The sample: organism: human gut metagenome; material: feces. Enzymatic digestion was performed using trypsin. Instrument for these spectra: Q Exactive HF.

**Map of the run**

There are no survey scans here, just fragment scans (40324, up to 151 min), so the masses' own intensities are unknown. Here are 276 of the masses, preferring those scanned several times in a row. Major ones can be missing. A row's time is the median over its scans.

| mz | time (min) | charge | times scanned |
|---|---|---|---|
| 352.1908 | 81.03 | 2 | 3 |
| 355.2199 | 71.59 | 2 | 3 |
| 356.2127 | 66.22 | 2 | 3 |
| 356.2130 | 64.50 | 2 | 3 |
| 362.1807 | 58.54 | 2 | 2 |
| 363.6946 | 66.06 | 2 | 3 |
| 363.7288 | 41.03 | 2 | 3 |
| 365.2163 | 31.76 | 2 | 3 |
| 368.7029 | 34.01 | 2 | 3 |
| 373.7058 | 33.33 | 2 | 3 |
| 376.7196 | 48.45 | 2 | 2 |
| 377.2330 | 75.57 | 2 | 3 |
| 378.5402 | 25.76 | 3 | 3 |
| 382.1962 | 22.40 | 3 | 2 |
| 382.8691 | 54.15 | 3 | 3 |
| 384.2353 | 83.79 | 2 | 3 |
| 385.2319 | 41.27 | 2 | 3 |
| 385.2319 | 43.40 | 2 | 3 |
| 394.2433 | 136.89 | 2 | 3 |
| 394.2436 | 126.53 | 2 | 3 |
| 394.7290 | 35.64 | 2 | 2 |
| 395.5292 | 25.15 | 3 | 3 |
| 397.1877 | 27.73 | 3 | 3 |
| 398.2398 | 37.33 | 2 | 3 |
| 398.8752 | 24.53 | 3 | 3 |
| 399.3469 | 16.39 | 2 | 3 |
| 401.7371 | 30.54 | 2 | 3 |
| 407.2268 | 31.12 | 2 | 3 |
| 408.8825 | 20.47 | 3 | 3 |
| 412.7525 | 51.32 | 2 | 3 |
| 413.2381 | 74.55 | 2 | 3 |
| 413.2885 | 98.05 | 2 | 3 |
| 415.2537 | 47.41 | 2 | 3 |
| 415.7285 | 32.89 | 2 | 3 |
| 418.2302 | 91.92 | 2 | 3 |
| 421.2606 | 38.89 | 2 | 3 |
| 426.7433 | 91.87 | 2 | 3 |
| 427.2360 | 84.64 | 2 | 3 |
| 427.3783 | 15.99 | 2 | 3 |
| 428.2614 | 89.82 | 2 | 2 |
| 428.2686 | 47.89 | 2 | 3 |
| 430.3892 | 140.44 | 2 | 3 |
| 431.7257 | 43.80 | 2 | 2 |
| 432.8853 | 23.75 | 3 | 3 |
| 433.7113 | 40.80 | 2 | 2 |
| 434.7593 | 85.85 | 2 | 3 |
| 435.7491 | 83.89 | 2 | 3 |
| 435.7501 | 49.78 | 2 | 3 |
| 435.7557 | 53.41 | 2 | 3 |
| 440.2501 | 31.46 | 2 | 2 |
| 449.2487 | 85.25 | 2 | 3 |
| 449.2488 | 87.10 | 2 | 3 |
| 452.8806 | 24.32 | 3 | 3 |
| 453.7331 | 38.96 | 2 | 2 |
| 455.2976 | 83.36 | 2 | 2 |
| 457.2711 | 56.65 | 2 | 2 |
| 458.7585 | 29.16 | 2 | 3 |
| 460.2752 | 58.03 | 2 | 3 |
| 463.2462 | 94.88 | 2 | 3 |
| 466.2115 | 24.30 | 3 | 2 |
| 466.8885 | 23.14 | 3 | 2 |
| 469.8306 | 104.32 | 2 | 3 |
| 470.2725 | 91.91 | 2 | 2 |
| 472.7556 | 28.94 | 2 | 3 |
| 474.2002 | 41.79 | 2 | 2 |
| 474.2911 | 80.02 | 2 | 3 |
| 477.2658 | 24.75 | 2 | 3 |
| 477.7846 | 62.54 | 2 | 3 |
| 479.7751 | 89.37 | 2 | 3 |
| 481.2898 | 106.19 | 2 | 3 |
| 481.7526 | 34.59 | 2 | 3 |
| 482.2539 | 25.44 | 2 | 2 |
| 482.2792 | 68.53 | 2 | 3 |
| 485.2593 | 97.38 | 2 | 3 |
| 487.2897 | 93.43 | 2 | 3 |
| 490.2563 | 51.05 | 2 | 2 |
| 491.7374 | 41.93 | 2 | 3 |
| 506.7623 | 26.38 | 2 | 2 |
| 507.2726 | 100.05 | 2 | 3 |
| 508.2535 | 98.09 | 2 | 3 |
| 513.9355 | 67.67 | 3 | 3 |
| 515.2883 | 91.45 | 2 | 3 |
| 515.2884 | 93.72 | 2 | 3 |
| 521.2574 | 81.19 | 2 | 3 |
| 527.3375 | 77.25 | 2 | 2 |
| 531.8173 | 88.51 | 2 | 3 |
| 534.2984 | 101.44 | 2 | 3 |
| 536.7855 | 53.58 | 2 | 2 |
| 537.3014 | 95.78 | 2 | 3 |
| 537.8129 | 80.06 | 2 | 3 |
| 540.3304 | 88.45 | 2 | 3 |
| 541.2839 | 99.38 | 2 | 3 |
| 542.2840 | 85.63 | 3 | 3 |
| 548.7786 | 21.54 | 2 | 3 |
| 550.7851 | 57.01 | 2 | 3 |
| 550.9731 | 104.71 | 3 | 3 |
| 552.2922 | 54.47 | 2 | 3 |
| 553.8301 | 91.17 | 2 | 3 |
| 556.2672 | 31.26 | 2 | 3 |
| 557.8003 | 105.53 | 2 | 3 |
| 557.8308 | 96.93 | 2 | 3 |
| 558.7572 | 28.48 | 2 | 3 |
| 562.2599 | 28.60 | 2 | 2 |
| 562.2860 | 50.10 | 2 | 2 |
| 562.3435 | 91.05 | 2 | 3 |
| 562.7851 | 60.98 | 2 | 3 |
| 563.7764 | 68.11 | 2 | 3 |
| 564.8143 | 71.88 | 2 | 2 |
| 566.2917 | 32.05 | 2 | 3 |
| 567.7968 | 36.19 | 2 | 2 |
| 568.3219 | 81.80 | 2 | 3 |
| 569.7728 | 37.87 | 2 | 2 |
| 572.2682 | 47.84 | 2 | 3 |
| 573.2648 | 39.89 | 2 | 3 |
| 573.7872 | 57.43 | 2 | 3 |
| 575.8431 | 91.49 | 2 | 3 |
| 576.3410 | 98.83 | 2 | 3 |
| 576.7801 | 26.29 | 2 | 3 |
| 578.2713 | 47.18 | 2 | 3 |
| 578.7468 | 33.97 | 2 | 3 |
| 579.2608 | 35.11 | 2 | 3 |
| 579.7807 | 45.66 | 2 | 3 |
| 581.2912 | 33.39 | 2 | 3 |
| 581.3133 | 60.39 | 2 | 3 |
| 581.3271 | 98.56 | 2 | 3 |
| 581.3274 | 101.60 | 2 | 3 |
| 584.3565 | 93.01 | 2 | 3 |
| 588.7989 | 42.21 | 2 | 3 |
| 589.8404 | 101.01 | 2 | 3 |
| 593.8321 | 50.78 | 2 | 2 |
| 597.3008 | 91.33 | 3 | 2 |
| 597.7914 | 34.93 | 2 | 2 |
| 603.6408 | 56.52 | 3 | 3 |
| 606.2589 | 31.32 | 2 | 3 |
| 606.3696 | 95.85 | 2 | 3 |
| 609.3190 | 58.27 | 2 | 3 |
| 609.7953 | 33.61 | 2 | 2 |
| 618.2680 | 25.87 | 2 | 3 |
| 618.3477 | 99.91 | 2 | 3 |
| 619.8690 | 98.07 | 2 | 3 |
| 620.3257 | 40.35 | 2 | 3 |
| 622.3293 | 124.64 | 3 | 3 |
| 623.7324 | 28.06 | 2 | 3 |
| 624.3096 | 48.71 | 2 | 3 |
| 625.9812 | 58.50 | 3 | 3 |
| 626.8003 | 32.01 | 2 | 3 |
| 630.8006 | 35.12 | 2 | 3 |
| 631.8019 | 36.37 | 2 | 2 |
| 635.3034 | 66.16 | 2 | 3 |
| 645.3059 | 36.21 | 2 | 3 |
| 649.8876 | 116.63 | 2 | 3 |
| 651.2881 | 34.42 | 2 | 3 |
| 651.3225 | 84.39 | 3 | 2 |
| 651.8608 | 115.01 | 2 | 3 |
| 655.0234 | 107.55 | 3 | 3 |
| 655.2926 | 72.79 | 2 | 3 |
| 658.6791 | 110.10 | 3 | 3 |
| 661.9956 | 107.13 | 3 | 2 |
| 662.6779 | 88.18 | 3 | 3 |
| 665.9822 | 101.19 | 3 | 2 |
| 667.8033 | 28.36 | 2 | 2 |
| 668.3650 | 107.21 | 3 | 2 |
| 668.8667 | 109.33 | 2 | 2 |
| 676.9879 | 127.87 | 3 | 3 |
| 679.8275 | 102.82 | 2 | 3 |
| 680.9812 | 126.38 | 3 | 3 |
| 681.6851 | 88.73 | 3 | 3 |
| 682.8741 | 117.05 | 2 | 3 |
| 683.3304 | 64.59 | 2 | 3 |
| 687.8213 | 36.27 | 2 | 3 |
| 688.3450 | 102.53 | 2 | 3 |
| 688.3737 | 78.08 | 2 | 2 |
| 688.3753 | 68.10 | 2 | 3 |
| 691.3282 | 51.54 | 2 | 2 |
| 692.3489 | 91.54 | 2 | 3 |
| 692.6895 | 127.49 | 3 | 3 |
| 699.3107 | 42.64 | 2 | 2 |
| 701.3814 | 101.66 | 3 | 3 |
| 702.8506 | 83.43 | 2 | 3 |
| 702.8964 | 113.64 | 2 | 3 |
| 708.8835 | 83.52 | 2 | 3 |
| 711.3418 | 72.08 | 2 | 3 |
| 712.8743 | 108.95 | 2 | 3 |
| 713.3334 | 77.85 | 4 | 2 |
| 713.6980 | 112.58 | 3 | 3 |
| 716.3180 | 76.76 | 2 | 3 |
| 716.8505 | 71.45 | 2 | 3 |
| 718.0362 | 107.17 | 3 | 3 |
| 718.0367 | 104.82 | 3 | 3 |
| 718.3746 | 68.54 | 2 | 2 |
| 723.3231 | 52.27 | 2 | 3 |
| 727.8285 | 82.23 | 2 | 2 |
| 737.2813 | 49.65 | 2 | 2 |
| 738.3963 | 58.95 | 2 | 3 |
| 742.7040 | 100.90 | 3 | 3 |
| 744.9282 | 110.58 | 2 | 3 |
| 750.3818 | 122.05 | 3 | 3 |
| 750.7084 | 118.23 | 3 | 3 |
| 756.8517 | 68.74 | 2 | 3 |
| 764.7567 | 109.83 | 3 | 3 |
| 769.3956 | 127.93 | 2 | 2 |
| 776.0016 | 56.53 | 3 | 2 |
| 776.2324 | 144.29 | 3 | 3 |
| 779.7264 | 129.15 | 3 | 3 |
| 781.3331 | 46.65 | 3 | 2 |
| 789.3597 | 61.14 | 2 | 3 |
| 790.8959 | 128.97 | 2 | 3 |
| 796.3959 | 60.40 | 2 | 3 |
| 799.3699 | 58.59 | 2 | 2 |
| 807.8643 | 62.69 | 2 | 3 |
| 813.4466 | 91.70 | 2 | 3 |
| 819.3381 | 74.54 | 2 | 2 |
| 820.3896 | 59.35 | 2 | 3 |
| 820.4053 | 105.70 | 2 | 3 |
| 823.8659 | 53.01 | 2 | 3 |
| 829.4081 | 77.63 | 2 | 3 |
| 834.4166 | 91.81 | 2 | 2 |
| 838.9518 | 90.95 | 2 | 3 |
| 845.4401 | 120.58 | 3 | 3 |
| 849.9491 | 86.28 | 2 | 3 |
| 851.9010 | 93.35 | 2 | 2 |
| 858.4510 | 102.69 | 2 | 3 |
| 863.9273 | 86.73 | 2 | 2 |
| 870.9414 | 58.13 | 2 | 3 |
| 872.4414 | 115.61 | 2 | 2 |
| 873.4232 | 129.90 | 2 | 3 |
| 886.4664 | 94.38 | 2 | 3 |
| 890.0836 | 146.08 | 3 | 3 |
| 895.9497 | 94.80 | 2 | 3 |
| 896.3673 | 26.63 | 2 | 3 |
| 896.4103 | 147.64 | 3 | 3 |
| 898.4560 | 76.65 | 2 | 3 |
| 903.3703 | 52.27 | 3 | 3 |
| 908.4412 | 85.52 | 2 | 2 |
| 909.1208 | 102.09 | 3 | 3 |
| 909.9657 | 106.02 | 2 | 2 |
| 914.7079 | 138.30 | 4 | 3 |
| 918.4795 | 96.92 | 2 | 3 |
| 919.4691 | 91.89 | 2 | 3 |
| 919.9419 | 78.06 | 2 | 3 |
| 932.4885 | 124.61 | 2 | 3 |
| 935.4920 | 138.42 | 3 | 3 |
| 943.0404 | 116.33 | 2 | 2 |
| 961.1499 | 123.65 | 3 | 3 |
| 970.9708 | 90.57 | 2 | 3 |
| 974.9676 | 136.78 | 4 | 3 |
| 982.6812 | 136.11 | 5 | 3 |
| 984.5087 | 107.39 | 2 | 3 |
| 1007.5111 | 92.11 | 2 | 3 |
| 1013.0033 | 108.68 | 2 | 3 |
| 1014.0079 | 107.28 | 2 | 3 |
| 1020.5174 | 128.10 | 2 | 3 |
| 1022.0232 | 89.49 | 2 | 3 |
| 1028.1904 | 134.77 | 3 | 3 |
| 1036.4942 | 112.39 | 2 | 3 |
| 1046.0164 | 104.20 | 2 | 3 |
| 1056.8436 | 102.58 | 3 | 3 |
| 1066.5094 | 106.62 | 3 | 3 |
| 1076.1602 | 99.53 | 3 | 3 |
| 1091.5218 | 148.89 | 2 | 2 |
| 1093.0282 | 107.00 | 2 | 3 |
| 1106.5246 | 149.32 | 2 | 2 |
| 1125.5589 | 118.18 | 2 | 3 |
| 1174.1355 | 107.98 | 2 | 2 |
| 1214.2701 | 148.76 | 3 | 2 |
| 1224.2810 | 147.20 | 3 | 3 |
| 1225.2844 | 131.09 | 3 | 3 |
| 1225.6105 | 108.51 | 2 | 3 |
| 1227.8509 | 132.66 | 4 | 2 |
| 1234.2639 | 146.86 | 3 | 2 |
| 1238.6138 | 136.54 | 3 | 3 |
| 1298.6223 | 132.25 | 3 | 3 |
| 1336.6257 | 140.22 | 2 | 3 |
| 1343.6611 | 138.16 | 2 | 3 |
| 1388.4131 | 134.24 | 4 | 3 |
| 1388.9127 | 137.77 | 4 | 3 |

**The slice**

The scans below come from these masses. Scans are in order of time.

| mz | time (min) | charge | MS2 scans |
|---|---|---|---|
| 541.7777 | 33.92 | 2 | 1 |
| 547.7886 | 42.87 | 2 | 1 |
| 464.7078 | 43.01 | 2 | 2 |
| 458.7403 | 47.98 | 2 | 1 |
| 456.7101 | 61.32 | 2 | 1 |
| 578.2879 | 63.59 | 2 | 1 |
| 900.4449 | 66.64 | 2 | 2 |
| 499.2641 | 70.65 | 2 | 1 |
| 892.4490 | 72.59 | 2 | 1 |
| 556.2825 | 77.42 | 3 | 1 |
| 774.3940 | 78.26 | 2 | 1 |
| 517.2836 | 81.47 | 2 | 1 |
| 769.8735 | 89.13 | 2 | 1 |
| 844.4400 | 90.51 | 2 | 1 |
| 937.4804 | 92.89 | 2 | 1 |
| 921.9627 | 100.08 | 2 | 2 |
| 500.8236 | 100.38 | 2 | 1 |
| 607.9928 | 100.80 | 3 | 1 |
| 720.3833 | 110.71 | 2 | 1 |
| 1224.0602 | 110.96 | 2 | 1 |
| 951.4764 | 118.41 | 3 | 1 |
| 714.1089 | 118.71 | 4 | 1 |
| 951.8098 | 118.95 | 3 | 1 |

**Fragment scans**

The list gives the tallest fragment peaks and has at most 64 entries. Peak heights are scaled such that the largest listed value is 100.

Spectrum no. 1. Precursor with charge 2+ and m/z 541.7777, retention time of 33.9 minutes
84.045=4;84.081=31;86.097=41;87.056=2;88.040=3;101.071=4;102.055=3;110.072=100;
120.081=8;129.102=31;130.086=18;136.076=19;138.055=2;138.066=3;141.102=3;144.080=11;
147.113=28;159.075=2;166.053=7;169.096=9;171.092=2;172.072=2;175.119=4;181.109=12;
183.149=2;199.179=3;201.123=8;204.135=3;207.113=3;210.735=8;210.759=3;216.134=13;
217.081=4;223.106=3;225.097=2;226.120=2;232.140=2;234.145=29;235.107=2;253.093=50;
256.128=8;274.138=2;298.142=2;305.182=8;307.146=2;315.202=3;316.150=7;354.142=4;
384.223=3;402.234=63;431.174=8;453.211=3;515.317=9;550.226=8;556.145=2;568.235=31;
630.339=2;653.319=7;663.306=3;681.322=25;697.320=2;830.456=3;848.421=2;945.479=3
Fragment ions:
  147.113 y1 +K
  234.145 y2 +S
  305.182 y3 +A
  402.234 y4 +P
  515.317 y5 +I
  630.339 y6 +D
  830.456 y8 +TV
  945.479 y9 +D
  253.093 b2 +HD
  354.142 b3 +T
  453.211 b4 +V
  568.235 b5 +D
  681.322 b6 +I
  129.102 y1-H2O
  130.086 y1-NH3
  216.134 y2-H2O
  384.223 y4-H2O
  550.226 b5-H2O
  663.306 b6-H2O
  225.097 a2
  653.319 a6
  141.102 internal PA-CO
  159.075 internal AS
  169.096 internal PA
  201.123 internal TV
  217.081 internal DT
  256.128 internal PAS
  298.142 internal DTV-H2O
  316.150 internal DTV
  431.174 internal DTVD
  84.081 imm(K-NH3)
  86.097 imm(L/I)
  88.040 imm(D)
  110.072 imm(H)
Top hit: HDTVDIPASK, probability 99%

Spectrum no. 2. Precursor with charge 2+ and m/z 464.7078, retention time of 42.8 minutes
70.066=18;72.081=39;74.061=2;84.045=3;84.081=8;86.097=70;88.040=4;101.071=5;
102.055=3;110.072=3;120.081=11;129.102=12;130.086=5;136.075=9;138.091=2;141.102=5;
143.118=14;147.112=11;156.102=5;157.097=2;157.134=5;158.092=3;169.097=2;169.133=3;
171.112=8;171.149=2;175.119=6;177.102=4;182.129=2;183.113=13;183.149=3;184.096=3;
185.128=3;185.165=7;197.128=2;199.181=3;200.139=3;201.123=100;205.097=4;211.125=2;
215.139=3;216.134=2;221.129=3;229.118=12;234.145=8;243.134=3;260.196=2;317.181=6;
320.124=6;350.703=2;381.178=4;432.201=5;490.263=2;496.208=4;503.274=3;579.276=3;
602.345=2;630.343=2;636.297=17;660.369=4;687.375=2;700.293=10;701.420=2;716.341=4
Fragment ions:
  147.112 y1 +K
  234.145 y2 +S
  381.178 y3 +M(ox)
  496.208 y4 +D
  700.293 y6 +GF
  229.118 b2 +DL
  129.102 y1-H2O
  130.086 y1-NH3
  216.134 y2-H2O
  317.181 y3-CH4SO
  432.201 y4-CH4SO
  579.276 y5-CH4SO
  636.297 y6-CH4SO
  88.040 a1
  201.123 a2
  143.118 internal LG-CO
  171.112 internal LG
  177.102 internal GF-CO
  205.097 internal GF
  320.124 internal GFD
  84.081 imm(K-NH3)
  86.097 imm(L/I)
  120.081 imm(F)
Top hit: DLGFDM(ox)SK, probability 99%

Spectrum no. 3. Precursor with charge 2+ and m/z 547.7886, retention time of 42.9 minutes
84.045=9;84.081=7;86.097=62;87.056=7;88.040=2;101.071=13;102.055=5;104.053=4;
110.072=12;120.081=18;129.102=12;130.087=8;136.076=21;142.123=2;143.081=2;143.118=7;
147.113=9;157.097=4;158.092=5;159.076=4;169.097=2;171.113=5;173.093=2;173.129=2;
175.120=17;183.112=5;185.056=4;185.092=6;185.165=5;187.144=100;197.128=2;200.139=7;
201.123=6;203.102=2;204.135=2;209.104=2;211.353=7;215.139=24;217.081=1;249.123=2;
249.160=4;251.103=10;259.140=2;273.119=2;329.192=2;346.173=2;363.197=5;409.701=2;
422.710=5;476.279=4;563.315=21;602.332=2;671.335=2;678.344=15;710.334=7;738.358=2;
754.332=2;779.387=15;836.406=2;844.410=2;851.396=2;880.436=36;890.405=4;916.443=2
Fragment ions:
  175.120 y1 +R
  363.197 y3 +ST
  476.279 y4 +L
  563.315 y5 +S
  678.344 y6 +D
  779.387 y7 +T
  880.436 y8 +T
  215.139 b2 +TL
  158.092 y1-NH3
  259.140 y2-NH3
  346.173 y3-NH3
  197.128 b2-H2O
  187.144 a2
  173.129 internal SL-CO
  183.112 internal SL-H2O
  185.092 internal TT-H2O
  201.123 internal SL
  203.102 internal TT
  217.081 internal TD
  86.097 imm(L/I)
  88.040 imm(D)
Top hit: TLTTDSLSTR, probability 99%

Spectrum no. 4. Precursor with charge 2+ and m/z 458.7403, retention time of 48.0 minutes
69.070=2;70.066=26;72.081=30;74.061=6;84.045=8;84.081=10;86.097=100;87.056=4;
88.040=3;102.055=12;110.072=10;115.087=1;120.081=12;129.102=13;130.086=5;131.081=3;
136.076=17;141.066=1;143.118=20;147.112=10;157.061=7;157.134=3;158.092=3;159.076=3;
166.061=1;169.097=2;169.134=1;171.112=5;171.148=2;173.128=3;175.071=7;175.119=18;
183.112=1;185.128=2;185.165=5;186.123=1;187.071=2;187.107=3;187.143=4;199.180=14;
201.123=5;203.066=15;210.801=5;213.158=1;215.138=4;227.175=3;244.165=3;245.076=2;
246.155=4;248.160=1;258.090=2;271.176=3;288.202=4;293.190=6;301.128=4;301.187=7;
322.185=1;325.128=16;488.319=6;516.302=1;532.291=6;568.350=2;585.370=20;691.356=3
Fragment ions:
  175.119 y1 +R
  288.202 y2 +L
  488.319 y4 +SL
  585.370 y5 +P
  293.190 y5^2+
  203.066 b2 +SD
  158.092 y1-NH3
  271.176 y2-NH3
  568.350 y5-NH3
  175.071 a2
  173.128 internal SL-CO
  183.112 internal SL-H2O
  199.180 internal LL-CO
  201.123 internal SL
  227.175 internal LL
  245.076 internal DE
  70.066 imm(P)
  84.045 imm(E-H2O)
  86.097 imm(L/I)
  88.040 imm(D)
  102.055 imm(E)
Top hit: SDEPSLLR, probability 90%

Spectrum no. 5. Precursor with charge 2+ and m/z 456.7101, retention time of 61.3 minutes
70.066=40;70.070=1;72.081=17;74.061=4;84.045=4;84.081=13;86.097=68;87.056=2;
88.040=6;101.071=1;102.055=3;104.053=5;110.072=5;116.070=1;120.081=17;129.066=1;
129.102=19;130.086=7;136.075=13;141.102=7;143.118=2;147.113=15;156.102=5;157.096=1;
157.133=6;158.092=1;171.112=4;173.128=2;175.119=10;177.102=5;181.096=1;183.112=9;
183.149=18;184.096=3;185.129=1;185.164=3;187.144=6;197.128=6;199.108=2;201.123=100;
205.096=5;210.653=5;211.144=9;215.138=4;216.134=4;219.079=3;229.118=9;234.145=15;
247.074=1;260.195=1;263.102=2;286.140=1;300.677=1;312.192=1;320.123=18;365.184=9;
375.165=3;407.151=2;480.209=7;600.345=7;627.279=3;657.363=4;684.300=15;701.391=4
Against scan 2, this peptide measures about 16.00 Da lighter. Shared peaks include scan 2's b2, y1 and y2. Shifted by that mass: scan 2's y3 to 365.184, y4 to 480.209, y6 to 684.300.
Fragment ions:
  147.113 y1 +K
  234.145 y2 +S
  365.184 y3 +M
  480.209 y4 +D
  627.279 y5 +F
  684.300 y6 +G
  229.118 b2 +DL
  286.140 b3 +G
  129.102 y1-H2O
  130.086 y1-NH3
  216.134 y2-H2O
  88.040 a1
  201.123 a2
  143.118 internal LG-CO
  171.112 internal LG
  177.102 internal GF-CO
  205.096 internal GF
  219.079 internal MS
  247.074 internal DM
  263.102 internal FD
  320.123 internal GFD
  84.081 imm(K-NH3)
  86.097 imm(L/I)
  104.053 imm(M)
  120.081 imm(F)
Top hit: DLGFDMSK, probability 99%

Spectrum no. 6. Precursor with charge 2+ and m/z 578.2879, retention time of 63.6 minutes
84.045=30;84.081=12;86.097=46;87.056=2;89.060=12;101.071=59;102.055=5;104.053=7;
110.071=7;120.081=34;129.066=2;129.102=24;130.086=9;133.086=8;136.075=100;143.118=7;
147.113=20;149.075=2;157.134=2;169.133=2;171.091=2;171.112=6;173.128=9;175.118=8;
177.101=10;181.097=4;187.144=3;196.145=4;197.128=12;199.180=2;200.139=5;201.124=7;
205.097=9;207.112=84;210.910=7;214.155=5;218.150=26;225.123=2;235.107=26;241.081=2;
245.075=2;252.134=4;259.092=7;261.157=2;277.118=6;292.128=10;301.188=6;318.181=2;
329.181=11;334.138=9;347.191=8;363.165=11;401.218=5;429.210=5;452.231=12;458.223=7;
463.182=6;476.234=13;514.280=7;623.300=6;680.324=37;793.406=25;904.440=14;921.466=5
Fragment ions:
  147.113 y1 +K
  218.150 y2 +A
  347.191 y3 +E
  623.300 y5 +FE
  793.406 y7 +LG
  921.466 y8 +Q
  235.107 b2 +AY
  363.165 b3 +Q
  129.102 y1-H2O
  130.086 y1-NH3
  200.139 y2-H2O
  201.124 y2-NH3
  329.181 y3-H2O
  458.223 y4-H2O
  904.440 y8-NH3
  452.231 y8-H2O^2+
  207.112 a2
  143.118 internal LG-CO
  171.112 internal LG
  177.101 internal GF-CO
  205.097 internal GF
  241.081 internal EE-H2O
  259.092 internal EE
  277.118 internal FE
  292.128 internal YQ
  318.181 internal LGF
  334.138 internal GFE
  463.182 internal GFEE
  84.045 imm(E-H2O)
  84.081 imm(K-NH3)
  86.097 imm(L/I)
  101.071 imm(Q)
  102.055 imm(E)
  120.081 imm(F)
  136.075 imm(Y)
Top hit: AYQLGFEEAK, probability 99%

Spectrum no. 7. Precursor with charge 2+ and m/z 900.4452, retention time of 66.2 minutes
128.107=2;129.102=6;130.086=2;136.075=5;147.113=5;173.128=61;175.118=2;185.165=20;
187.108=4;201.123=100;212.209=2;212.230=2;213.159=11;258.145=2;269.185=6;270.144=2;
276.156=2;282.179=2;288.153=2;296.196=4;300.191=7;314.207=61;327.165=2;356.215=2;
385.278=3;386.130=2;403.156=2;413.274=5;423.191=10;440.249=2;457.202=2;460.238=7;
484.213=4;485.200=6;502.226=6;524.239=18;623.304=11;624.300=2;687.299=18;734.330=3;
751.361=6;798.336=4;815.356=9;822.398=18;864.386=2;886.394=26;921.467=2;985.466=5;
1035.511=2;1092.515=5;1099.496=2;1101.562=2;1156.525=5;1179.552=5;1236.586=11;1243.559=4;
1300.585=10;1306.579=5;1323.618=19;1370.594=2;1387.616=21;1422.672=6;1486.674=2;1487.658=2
Fragment ions:
  147.113 y1 +K
  276.156 y2 +E
  423.191 y3 +M(ox)
  524.239 y4 +T
  687.299 y5 +Y
  815.356 y6 +Q
  886.394 y7 +A
  985.466 y8 +V
  1099.496 y9 +N
  1156.525 y10 +G
  1243.559 y11 +S
  1300.585 y12 +G
  1387.616 y13 +S
  1486.674 y14 +V
  201.123 b2 +TV
  314.207 b3 +L
  413.274 b4 +V
  129.102 y1-H2O
  130.086 y1-NH3
  258.145 y2-H2O
  460.238 y4-CH4SO
  623.304 y5-CH4SO
  751.361 y6-CH4SO
  798.336 y6-NH3
  822.398 y7-CH4SO
  921.467 y8-CH4SO
  1035.511 y9-CH4SO
  1092.515 y10-CH4SO
  1179.552 y11-CH4SO
  1236.586 y12-CH4SO
  1323.618 y13-CH4SO
  1370.594 y13-NH3
  1422.672 y14-CH4SO
  296.196 b3-H2O
  173.128 a2
  385.278 a4
  185.165 internal VL-CO
  187.108 internal VS
  213.159 internal VL
  282.179 internal LVS-H2O
  300.191 internal LVS
  136.075 imm(Y)
  624.300 y5-CH4SO isotope
  1487.658 y14 isotope
Top hit: TVLVSGSGNVAQYTM(ox)EK, probability 99%

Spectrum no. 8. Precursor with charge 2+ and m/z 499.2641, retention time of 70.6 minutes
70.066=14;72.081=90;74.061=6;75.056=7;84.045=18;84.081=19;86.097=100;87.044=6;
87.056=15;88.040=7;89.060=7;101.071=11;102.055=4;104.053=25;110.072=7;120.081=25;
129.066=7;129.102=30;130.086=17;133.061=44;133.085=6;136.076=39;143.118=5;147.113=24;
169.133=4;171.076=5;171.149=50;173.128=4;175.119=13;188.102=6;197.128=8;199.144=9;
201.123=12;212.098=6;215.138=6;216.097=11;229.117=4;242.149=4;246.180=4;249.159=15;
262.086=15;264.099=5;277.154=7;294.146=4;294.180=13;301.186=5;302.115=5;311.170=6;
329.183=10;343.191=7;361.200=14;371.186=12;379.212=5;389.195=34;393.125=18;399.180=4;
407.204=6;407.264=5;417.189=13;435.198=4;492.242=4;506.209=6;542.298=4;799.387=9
Fragment ions:
  147.113 y1 +K
  294.180 y2 +F
  407.264 y3 +I
  799.387 y6 +TC(cam)M
  199.144 b2 +VV
  129.102 y1-H2O
  130.086 y1-NH3
  277.154 y2-NH3
  171.149 a2
  173.128 internal VT-CO
  201.123 internal VT
  262.086 internal TC(cam)
  393.125 internal TC(cam)M
  506.209 internal TC(cam)MI
  72.081 imm(V)
  74.061 imm(T)
  84.081 imm(K-NH3)
  86.097 imm(L/I)
  104.053 imm(M)
  120.081 imm(F)
Top hit: VVTC(cam)MIFK, probability 98%

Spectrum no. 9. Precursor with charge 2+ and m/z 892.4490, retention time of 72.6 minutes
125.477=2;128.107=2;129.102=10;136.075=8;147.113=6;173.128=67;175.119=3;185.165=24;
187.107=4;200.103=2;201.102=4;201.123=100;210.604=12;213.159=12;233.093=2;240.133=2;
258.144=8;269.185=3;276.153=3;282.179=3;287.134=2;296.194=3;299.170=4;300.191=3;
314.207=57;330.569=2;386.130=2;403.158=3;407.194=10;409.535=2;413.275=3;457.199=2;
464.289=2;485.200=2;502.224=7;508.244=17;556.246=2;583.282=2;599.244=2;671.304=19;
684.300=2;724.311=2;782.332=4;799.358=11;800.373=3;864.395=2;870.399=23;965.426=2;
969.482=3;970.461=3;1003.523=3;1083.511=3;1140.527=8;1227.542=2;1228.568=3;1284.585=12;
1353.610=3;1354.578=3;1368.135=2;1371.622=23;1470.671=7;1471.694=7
Against scan 7, the neutral mass is about 15.99 Da lighter. Recurring here: that scan's b2, b3, b4, y1 and y2. Shifted by that mass: that scan's y3 to 407.194, y4 to 508.244, y5 to 671.304, y6 to 799.358, y7 to 870.399.
Fragment ions:
  147.113 y1 +K
  276.153 y2 +E
  407.194 y3 +M
  508.244 y4 +T
  671.304 y5 +Y
  799.358 y6 +Q
  870.399 y7 +A
  969.482 y8 +V
  1083.511 y9 +N
  1140.527 y10 +G
  1227.542 y11 +S
  1284.585 y12 +G
  1371.622 y13 +S
  1470.671 y14 +V
  201.123 b2 +TV
  314.207 b3 +L
  413.275 b4 +V
  129.102 y1-H2O
  258.144 y2-H2O
  782.332 y6-NH3
  1353.610 y13-H2O
  1354.578 y13-NH3
  296.194 b3-H2O
  173.128 a2
  185.165 internal VL-CO
  187.107 internal VS
  200.103 internal AQ
  213.159 internal VL
  233.093 internal TM
  282.179 internal LVS-H2O
  299.170 internal VAQ
  300.191 internal LVS
  136.075 imm(Y)
  800.373 y6 isotope
  1471.694 y14 isotope
Top hit: TVLVSGSGNVAQYTMEK, probability 99%

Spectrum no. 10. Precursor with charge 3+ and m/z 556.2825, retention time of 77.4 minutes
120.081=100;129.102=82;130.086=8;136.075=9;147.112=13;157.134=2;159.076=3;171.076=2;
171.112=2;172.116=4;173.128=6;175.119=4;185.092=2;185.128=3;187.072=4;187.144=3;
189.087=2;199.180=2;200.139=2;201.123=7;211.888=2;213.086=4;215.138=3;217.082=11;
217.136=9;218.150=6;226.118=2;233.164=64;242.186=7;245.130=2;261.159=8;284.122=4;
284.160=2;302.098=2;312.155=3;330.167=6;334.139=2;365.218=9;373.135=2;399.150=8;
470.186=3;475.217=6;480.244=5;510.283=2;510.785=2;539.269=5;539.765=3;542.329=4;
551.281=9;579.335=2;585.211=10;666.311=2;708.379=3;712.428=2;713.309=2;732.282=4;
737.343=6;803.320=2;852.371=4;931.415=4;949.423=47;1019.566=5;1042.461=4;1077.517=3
Fragment ions:
  147.112 y1 +K
  218.150 y2 +A
  365.218 y3 +F
  480.244 y4 +D
  551.281 y5 +A
  666.311 y6 +D
  737.343 y7 +A
  852.371 y8 +D
  949.423 y9 +P
  475.217 y9^2+
  1077.517 y10 +K
  261.159 b2 +FI
  129.102 y1-H2O
  130.086 y1-NH3
  200.139 y2-H2O
  201.123 y2-NH3
  931.415 y9-H2O
  233.164 a2
  159.076 internal DA-CO
  185.092 internal PD-CO
  187.072 internal DA
  187.144 internal IT-CO
  189.087 internal TD-CO
  213.086 internal PD
  215.138 internal IT
  217.082 internal TD
  242.186 internal IK
  284.122 internal PDA
  302.098 internal DAD
  312.155 internal ITD-H2O
  330.167 internal ITD
  334.139 internal ADF
  373.135 internal DADA
  399.150 internal PDAD
  470.186 internal PDADA
  585.211 internal PDADAD
  120.081 imm(F)
Top hit: FITDIKPDADADFAK, probability 99%

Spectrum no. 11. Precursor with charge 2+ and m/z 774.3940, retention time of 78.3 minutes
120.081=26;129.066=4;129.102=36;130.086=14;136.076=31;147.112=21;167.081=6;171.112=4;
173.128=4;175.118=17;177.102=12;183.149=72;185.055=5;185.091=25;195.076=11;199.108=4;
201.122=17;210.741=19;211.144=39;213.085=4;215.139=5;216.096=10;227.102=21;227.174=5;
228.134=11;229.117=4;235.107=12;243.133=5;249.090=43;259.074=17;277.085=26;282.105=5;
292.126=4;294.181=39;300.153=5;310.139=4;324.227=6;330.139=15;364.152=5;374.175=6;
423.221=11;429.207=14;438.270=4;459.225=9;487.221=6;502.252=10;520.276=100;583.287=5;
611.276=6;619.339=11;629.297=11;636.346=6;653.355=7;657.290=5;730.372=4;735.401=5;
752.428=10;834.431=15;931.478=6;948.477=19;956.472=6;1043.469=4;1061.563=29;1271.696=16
Fragment ions:
  147.112 y1 +K
  294.181 y2 +F
  423.221 y3 +E
  520.276 y4 +P
  619.339 y5 +V
  834.431 y7 +SQ
  948.477 y8 +N
  1061.563 y9 +I
  1271.696 y11 +PI
  636.346 y11^2+
  277.085 b2 +M(ox)E
  487.221 b4 +PI
  129.102 y1-H2O
  130.086 y1-NH3
  730.372 y6-NH3
  213.085 b2-CH4SO
  259.074 b2-H2O
  310.139 b3-CH4SO
  249.090 a2
  459.225 a4
  183.149 internal PI-CO
  199.108 internal EP-CO
  211.144 internal PI
  216.096 internal SQ
  227.102 internal EP
  227.174 internal II
  228.134 internal IN
  324.227 internal PII
  330.139 internal NSQ
  374.175 internal PEF
  429.207 internal NSQV
  438.270 internal PIIN
  653.355 internal PIINSQ
  120.081 imm(F)
Top hit: M(ox)EPIINSQVPEFK, probability 99%

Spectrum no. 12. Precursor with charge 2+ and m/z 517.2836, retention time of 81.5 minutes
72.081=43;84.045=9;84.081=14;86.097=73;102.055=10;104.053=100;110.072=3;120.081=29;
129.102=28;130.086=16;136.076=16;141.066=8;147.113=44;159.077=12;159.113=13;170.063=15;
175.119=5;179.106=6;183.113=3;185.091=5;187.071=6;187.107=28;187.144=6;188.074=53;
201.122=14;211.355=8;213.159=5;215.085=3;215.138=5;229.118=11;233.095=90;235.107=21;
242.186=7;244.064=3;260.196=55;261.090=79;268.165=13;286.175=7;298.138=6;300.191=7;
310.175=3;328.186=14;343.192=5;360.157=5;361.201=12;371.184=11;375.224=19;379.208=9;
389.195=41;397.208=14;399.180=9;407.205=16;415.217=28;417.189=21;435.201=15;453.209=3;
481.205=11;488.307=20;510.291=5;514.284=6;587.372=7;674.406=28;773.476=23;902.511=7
Fragment ions:
  147.113 y1 +K
  260.196 y2 +I
  375.224 y3 +D
  488.307 y4 +L
  587.372 y5 +V
  674.406 y6 +S
  773.476 y7 +V
  902.511 y8 +E
  261.090 b2 +ME
  360.157 b3 +V
  129.102 y1-H2O
  130.086 y1-NH3
  242.186 y2-H2O
  233.095 a2
  159.113 internal VS-CO
  187.107 internal VS
  201.122 internal EV-CO
  213.159 internal VL
  229.118 internal EV
  268.165 internal VSV-H2O
  286.175 internal VSV
  300.191 internal SVL
  328.186 internal VLD
  415.217 internal EVSV
  72.081 imm(V)
  84.045 imm(E-H2O)
  84.081 imm(K-NH3)
  86.097 imm(L/I)
  102.055 imm(E)
  104.053 imm(M)
Top hit: MEVSVLDIK, probability 99%

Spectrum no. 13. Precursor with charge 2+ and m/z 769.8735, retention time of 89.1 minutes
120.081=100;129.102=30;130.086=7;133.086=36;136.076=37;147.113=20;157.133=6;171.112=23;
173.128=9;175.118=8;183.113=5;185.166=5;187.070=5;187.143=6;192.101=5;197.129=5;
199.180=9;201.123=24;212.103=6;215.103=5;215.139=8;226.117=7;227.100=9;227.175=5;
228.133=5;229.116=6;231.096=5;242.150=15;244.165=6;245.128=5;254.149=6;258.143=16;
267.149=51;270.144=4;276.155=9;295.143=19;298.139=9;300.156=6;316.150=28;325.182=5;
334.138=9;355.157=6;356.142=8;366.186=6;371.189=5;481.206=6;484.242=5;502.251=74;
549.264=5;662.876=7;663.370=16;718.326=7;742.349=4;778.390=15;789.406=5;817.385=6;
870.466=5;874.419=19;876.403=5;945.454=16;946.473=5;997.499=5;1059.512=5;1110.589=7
Fragment ions:
  147.113 y1 +K
  276.155 y2 +E
  502.251 y4 +PE
  718.326 y6 +TD
  817.385 y7 +V
  874.419 y8 +G
  945.454 y9 +A
  295.143 b2 +FF
  366.186 b3 +A
  481.206 b4 +D
  129.102 y1-H2O
  130.086 y1-NH3
  258.143 y2-H2O
  484.242 y4-H2O
  267.149 a2
  173.128 internal VT-CO
  183.113 internal VT-H2O
  187.070 internal AD
  201.123 internal VT
  227.100 internal PE
  228.133 internal AGV
  229.116 internal DL
  242.150 internal LAG
  298.139 internal VTD-H2O
  300.156 internal ADL
  316.150 internal VTD
  334.138 internal FAD
  356.142 internal PEE
  371.189 internal ADLA
  120.081 imm(F)
  946.473 y9 isotope
Top hit: FFADLAGVTDPEEK, probability 99%

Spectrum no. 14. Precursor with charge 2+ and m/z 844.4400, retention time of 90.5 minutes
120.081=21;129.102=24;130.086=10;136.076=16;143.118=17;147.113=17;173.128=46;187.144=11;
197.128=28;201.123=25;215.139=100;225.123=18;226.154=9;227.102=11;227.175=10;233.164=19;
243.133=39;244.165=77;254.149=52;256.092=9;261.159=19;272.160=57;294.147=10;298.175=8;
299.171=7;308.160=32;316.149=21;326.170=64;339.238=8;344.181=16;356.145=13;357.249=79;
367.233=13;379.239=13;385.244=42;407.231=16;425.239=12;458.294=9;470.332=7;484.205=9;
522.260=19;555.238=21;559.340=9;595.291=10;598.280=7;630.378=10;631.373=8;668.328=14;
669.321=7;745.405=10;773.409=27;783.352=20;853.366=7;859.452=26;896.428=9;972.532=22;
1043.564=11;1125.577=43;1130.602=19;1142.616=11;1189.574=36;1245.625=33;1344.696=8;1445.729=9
Fragment ions:
  147.113 y1 +K
  244.165 y2 +P
  357.249 y3 +L
  458.294 y4 +T
  559.340 y5 +T
  630.378 y6 +A
  745.405 y7 +D
  859.452 y8 +N
  972.532 y9 +L
  1043.564 y10 +A
  1130.602 y11 +S
  1245.625 y12 +D
  1344.696 y13 +V
  1445.729 y14 +T
  243.133 b2 +EI
  344.181 b3 +T
  129.102 y1-H2O
  130.086 y1-NH3
  226.154 y2-H2O
  339.238 y3-H2O
  225.123 b2-H2O
  326.170 b3-H2O
  425.239 b4-H2O
  215.139 a2
  173.128 internal TV-CO
  201.123 internal TV
  254.149 internal SAL-H2O
  272.160 internal SAL
  299.171 internal ALN
  316.149 internal TVD
  631.373 y6 isotope
Top hit: EITVDSALNDATTLPK, probability 99%

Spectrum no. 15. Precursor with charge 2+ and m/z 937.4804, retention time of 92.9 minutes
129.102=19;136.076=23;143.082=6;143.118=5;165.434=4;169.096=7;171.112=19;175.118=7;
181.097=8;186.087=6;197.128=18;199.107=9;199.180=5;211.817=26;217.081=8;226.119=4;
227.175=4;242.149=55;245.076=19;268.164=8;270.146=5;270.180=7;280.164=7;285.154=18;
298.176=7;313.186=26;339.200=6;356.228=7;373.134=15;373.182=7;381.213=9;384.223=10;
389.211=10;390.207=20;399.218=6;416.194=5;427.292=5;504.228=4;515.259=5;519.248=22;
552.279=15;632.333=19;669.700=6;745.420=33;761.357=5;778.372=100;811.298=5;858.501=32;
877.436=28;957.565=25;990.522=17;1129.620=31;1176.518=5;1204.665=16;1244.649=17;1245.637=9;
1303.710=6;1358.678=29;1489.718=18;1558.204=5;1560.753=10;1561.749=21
Fragment ions: nothing assigned
Top hit: none found

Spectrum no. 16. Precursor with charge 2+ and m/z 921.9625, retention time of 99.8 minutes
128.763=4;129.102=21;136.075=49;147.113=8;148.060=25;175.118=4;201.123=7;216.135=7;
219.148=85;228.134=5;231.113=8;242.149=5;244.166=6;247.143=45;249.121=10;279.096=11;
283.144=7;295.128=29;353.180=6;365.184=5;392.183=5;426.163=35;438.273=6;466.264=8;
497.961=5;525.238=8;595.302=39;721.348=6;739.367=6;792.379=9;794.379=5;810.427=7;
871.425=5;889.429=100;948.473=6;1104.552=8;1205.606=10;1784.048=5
Fragment ions:
  148.060 y1 +E
  295.128 y2 +F
  792.379 y7
  889.429 y8 +P
  1104.552 y10 +SK
  247.143 b2 +VF
  525.238 b4 +YD
  739.367 b6 +LT
  1205.606 b11
  871.425 y8-H2O
  721.348 b6-H2O
  219.148 a2
  216.135 internal SK
  279.096 internal YD
  353.180 internal PPGT
  392.183 internal YDL
  426.163 internal FYD
  466.264 internal PPGTI
  595.302 internal PPGTIE
  136.075 imm(Y)
Top hit: VFYDLTSKPPGTIEFE, probability 99%

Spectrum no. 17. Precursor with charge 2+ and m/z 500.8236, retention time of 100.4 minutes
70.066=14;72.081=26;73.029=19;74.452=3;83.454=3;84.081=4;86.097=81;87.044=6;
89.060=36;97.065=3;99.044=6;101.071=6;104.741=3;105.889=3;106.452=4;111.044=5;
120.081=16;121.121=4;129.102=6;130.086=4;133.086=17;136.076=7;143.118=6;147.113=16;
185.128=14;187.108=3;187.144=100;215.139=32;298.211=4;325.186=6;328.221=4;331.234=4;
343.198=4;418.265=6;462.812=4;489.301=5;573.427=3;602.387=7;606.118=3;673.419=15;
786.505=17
Fragment ions:
  147.113 y1 +K
  331.234 y3 +AI
  418.265 y4 +S
  489.301 y5 +A
  602.387 y6 +L
  786.505 y8 +AL
  215.139 b2 +TL
  129.102 y1-H2O
  130.086 y1-NH3
  187.144 a2
  185.128 internal LA
  298.211 internal LAL
  343.198 internal LASA
  84.081 imm(K-NH3)
  86.097 imm(L/I)
Top hit: TLALLASAIK, probability 80% or TLLALASAIK, probability 10%
Two adjacent residues could be the other way round.

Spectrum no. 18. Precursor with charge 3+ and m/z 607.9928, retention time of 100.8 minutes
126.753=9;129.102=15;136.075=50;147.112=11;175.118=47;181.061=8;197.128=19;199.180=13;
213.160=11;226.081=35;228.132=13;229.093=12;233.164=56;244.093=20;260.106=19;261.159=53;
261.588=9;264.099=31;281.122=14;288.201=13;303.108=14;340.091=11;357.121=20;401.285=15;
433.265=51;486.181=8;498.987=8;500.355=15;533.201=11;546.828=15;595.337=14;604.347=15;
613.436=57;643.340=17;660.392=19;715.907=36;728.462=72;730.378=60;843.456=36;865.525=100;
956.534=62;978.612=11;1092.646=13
Fragment ions:
  175.118 y1 +R
  288.201 y2 +I
  401.285 y3 +L
  500.355 y4 +V
  613.436 y5 +L
  728.462 y6 +D
  865.525 y7 +H
  433.265 y7^2+
  978.612 y8 +I
  1092.646 y9 +N
  546.828 y9^2+
  660.392 y11^2+ +LN
  244.093 b2 +EN
  595.337 y10-NH3^2+
  715.907 y12-NH3^2+
  226.081 b2-H2O
  357.121 b3-H2O
  213.160 internal LV
  228.132 internal LN
  229.093 internal NN
  260.106 internal MQ
Top hit: ENMQLNNIHDLVLIR, probability 99%

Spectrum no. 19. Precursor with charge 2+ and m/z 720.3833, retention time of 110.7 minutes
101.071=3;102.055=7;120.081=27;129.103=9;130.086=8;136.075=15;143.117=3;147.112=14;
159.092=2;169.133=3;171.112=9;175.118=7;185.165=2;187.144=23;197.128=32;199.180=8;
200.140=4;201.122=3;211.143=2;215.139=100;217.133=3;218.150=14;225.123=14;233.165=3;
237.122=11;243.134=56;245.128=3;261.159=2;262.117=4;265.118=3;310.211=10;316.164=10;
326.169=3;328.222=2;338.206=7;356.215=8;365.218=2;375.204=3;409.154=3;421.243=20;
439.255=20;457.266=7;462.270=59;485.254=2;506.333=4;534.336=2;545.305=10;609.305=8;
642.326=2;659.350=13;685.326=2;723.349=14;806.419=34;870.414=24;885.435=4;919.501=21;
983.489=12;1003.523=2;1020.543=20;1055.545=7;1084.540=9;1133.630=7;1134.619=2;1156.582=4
Fragment ions:
  147.112 y1 +K
  218.150 y2 +A
  365.218 y3 +F
  462.270 y4 +P
  609.305 y5 +M(ox)
  723.349 y6 +N
  870.414 y7 +F
  983.489 y8 +L
  1084.540 y9 +T
  243.134 b2 +EL
  356.215 b3 +L
  457.266 b4 +T
  129.103 y1-H2O
  130.086 y1-NH3
  200.140 y2-H2O
  201.122 y2-NH3
  545.305 y5-CH4SO
  659.350 y6-CH4SO
  806.419 y7-CH4SO
  919.501 y8-CH4SO
  1020.543 y9-CH4SO
  1133.630 y10-CH4SO
  225.123 b2-H2O
  338.206 b3-H2O
  439.255 b4-H2O
  102.055 a1
  215.139 a2
  328.222 a3
  217.133 internal PF-CO
  233.165 internal LF-CO
  245.128 internal PF
  261.159 internal LF
  262.117 internal FN
  316.164 internal PFA
  375.204 internal LFN
  409.154 internal FNM(ox)
  120.081 imm(F)
  1134.619 y10-CH4SO isotope
Top hit: ELLTLFNM(ox)PFAK, probability 99%
Probably mixed in: VALTGLTVAEYFR/2 at m/z 720.40, with b2 171.112, y1 175.118, y3 485.254, y5 685.326, y7 885.435, y9 1055.545, y10 1156.582

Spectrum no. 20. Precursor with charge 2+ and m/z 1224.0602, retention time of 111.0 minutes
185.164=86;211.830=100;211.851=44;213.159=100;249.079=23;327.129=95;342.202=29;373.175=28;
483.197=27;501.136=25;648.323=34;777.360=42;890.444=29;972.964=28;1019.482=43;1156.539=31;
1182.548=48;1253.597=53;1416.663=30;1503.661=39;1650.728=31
Fragment ions:
  648.323 y6
  777.360 y7 +E
  890.444 y8 +L
  1019.482 y9 +E
  1182.548 y10 +Y
  1253.597 y11 +A
  1416.663 y12 +Y
  1503.661 y13 +S
  1650.728 y14 +F
  213.159 b2 +LV
  342.202 b3 +E
  373.175 y3-H2O
  185.164 a2
  327.129 internal PND
Top hit: LVEEPNDFSYAYELEGSIEDK, probability 99%

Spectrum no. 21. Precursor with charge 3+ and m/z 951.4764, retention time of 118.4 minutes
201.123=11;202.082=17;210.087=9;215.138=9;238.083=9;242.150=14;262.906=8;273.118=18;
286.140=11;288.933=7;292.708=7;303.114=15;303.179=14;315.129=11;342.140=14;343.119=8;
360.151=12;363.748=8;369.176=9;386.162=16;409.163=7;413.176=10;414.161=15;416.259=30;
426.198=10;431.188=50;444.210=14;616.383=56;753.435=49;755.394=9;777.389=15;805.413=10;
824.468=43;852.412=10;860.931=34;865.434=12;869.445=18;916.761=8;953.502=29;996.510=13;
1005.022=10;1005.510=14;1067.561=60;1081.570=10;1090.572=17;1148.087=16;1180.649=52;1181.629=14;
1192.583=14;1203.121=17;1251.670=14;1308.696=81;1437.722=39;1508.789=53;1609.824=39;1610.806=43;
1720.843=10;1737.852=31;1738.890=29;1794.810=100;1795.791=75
Fragment ions:
  303.179 y2 +QR
  416.259 y3 +L
  616.383 y5 +SI
  753.435 y6 +H
  824.468 y7 +A
  953.502 y8 +E
  1067.561 y9 +N
  1180.649 y10 +L
  1251.670 y11 +A
  1308.696 y12 +G
  1437.722 y13 +E
  1508.789 y14 +A
  1609.824 y15 +T
  805.413 y15^2+
  1737.852 y16 +Q
  869.445 y16^2+
  1005.022 y19^2+ +SAI
  360.151 b4
  431.188 b5 +A
  1720.843 y16-NH3
  860.931 y16-NH3^2+
  996.510 y19-NH3^2+
  1081.570 y21-NH3^2+
  1203.121 y23-NH3^2+
  342.140 b4-H2O
  343.119 b4-NH3
  413.176 b5-H2O
  414.161 b5-NH3
  201.123 internal IS
  202.082 internal SN
  242.150 internal IQ
  273.118 internal SNA
  286.140 internal DGI
  315.129 internal AQD
  1005.510 y19^2+ isotope
  1610.806 y15 isotope
Top hit: ASSNAQDGISAIQTAEGALNEAHSILQR, probability 99%

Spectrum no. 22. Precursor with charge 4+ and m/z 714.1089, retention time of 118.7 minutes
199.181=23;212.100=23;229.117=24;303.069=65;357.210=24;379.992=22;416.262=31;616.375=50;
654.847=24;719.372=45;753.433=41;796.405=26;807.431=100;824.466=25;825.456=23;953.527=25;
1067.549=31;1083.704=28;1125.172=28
Fragment ions:
  416.262 y3 +LQR
  616.375 y5 +SI
  753.433 y6 +H
  824.466 y7 +A
  953.527 y8 +E
  1067.549 y9 +N
  654.847 y12^2+ +GAL
  719.372 y13^2+ +E
  807.431 y7-NH3
  796.405 y15-H2O^2+
  825.456 y7 isotope
Top hit: ASSNAQDGISAIQTAEGALNEAHSILQR picked at isotope +1, probability 90%

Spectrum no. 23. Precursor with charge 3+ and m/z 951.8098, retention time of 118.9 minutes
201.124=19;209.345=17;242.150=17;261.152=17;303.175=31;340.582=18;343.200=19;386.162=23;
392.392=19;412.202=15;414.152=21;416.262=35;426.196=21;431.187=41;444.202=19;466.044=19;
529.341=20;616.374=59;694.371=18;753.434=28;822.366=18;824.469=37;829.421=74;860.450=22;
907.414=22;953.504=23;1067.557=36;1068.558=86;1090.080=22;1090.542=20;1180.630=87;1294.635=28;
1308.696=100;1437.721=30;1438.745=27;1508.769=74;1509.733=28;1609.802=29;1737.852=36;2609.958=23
Fragment ions:
  303.175 y2 +QR
  416.262 y3 +L
  529.341 y4 +I
  616.374 y5 +S
  753.434 y6 +H
  824.469 y7 +A
  953.504 y8 +E
  1067.557 y9 +N
  1180.630 y10 +L
  1308.696 y12 +GA
  1437.721 y13 +E
  1508.769 y14 +A
  1609.802 y15 +T
  1737.852 y16 +Q
  1090.080 y21^2+
  431.187 b5
  860.450 y16-H2O^2+
  414.152 b5-NH3
  201.124 internal IS
  242.150 internal IQ
  343.200 internal IQT
  1068.558 y9 isotope
  1438.745 y13 isotope
Top hit: ASSNAQDGISAIQTAEGALNEAHSILQR picked at isotope +1, probability 99%

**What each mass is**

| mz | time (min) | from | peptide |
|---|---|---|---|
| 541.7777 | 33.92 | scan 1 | HDTVDIPASK |
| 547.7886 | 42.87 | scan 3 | TLTTDSLSTR |
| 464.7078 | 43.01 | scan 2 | DLGFDM(ox)SK |
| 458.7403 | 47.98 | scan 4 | SDEPSLLR |
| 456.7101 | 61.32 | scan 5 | DLGFDMSK |
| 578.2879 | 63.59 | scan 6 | AYQLGFEEAK |
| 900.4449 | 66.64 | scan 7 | TVLVSGSGNVAQYTM(ox)EK |
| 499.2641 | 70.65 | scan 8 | VVTC(cam)MIFK |
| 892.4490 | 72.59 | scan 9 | TVLVSGSGNVAQYTMEK |
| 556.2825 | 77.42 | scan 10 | FITDIKPDADADFAK |
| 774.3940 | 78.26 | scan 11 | M(ox)EPIINSQVPEFK |
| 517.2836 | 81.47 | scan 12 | MEVSVLDIK |
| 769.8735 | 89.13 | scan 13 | FFADLAGVTDPEEK |
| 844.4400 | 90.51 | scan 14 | EITVDSALNDATTLPK |
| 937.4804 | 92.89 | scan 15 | not assigned |
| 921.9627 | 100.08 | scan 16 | VFYDLTSKPPGTIEFE |
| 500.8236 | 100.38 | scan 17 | TLALLASAIK (uncertain) |
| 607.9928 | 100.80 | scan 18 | ENMQLNNIHDLVLIR |
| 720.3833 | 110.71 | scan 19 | ELLTLFNM(ox)PFAK |
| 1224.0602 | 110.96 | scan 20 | LVEEPNDFSYAYELEGSIEDK |
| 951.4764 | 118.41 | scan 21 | ASSNAQDGISAIQTAEGALNEAHSILQR |
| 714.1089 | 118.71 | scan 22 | ASSNAQDGISAIQTAEGALNEAHSILQR picked at isotope +1 |
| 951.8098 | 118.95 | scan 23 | ASSNAQDGISAIQTAEGALNEAHSILQR picked at isotope +1 |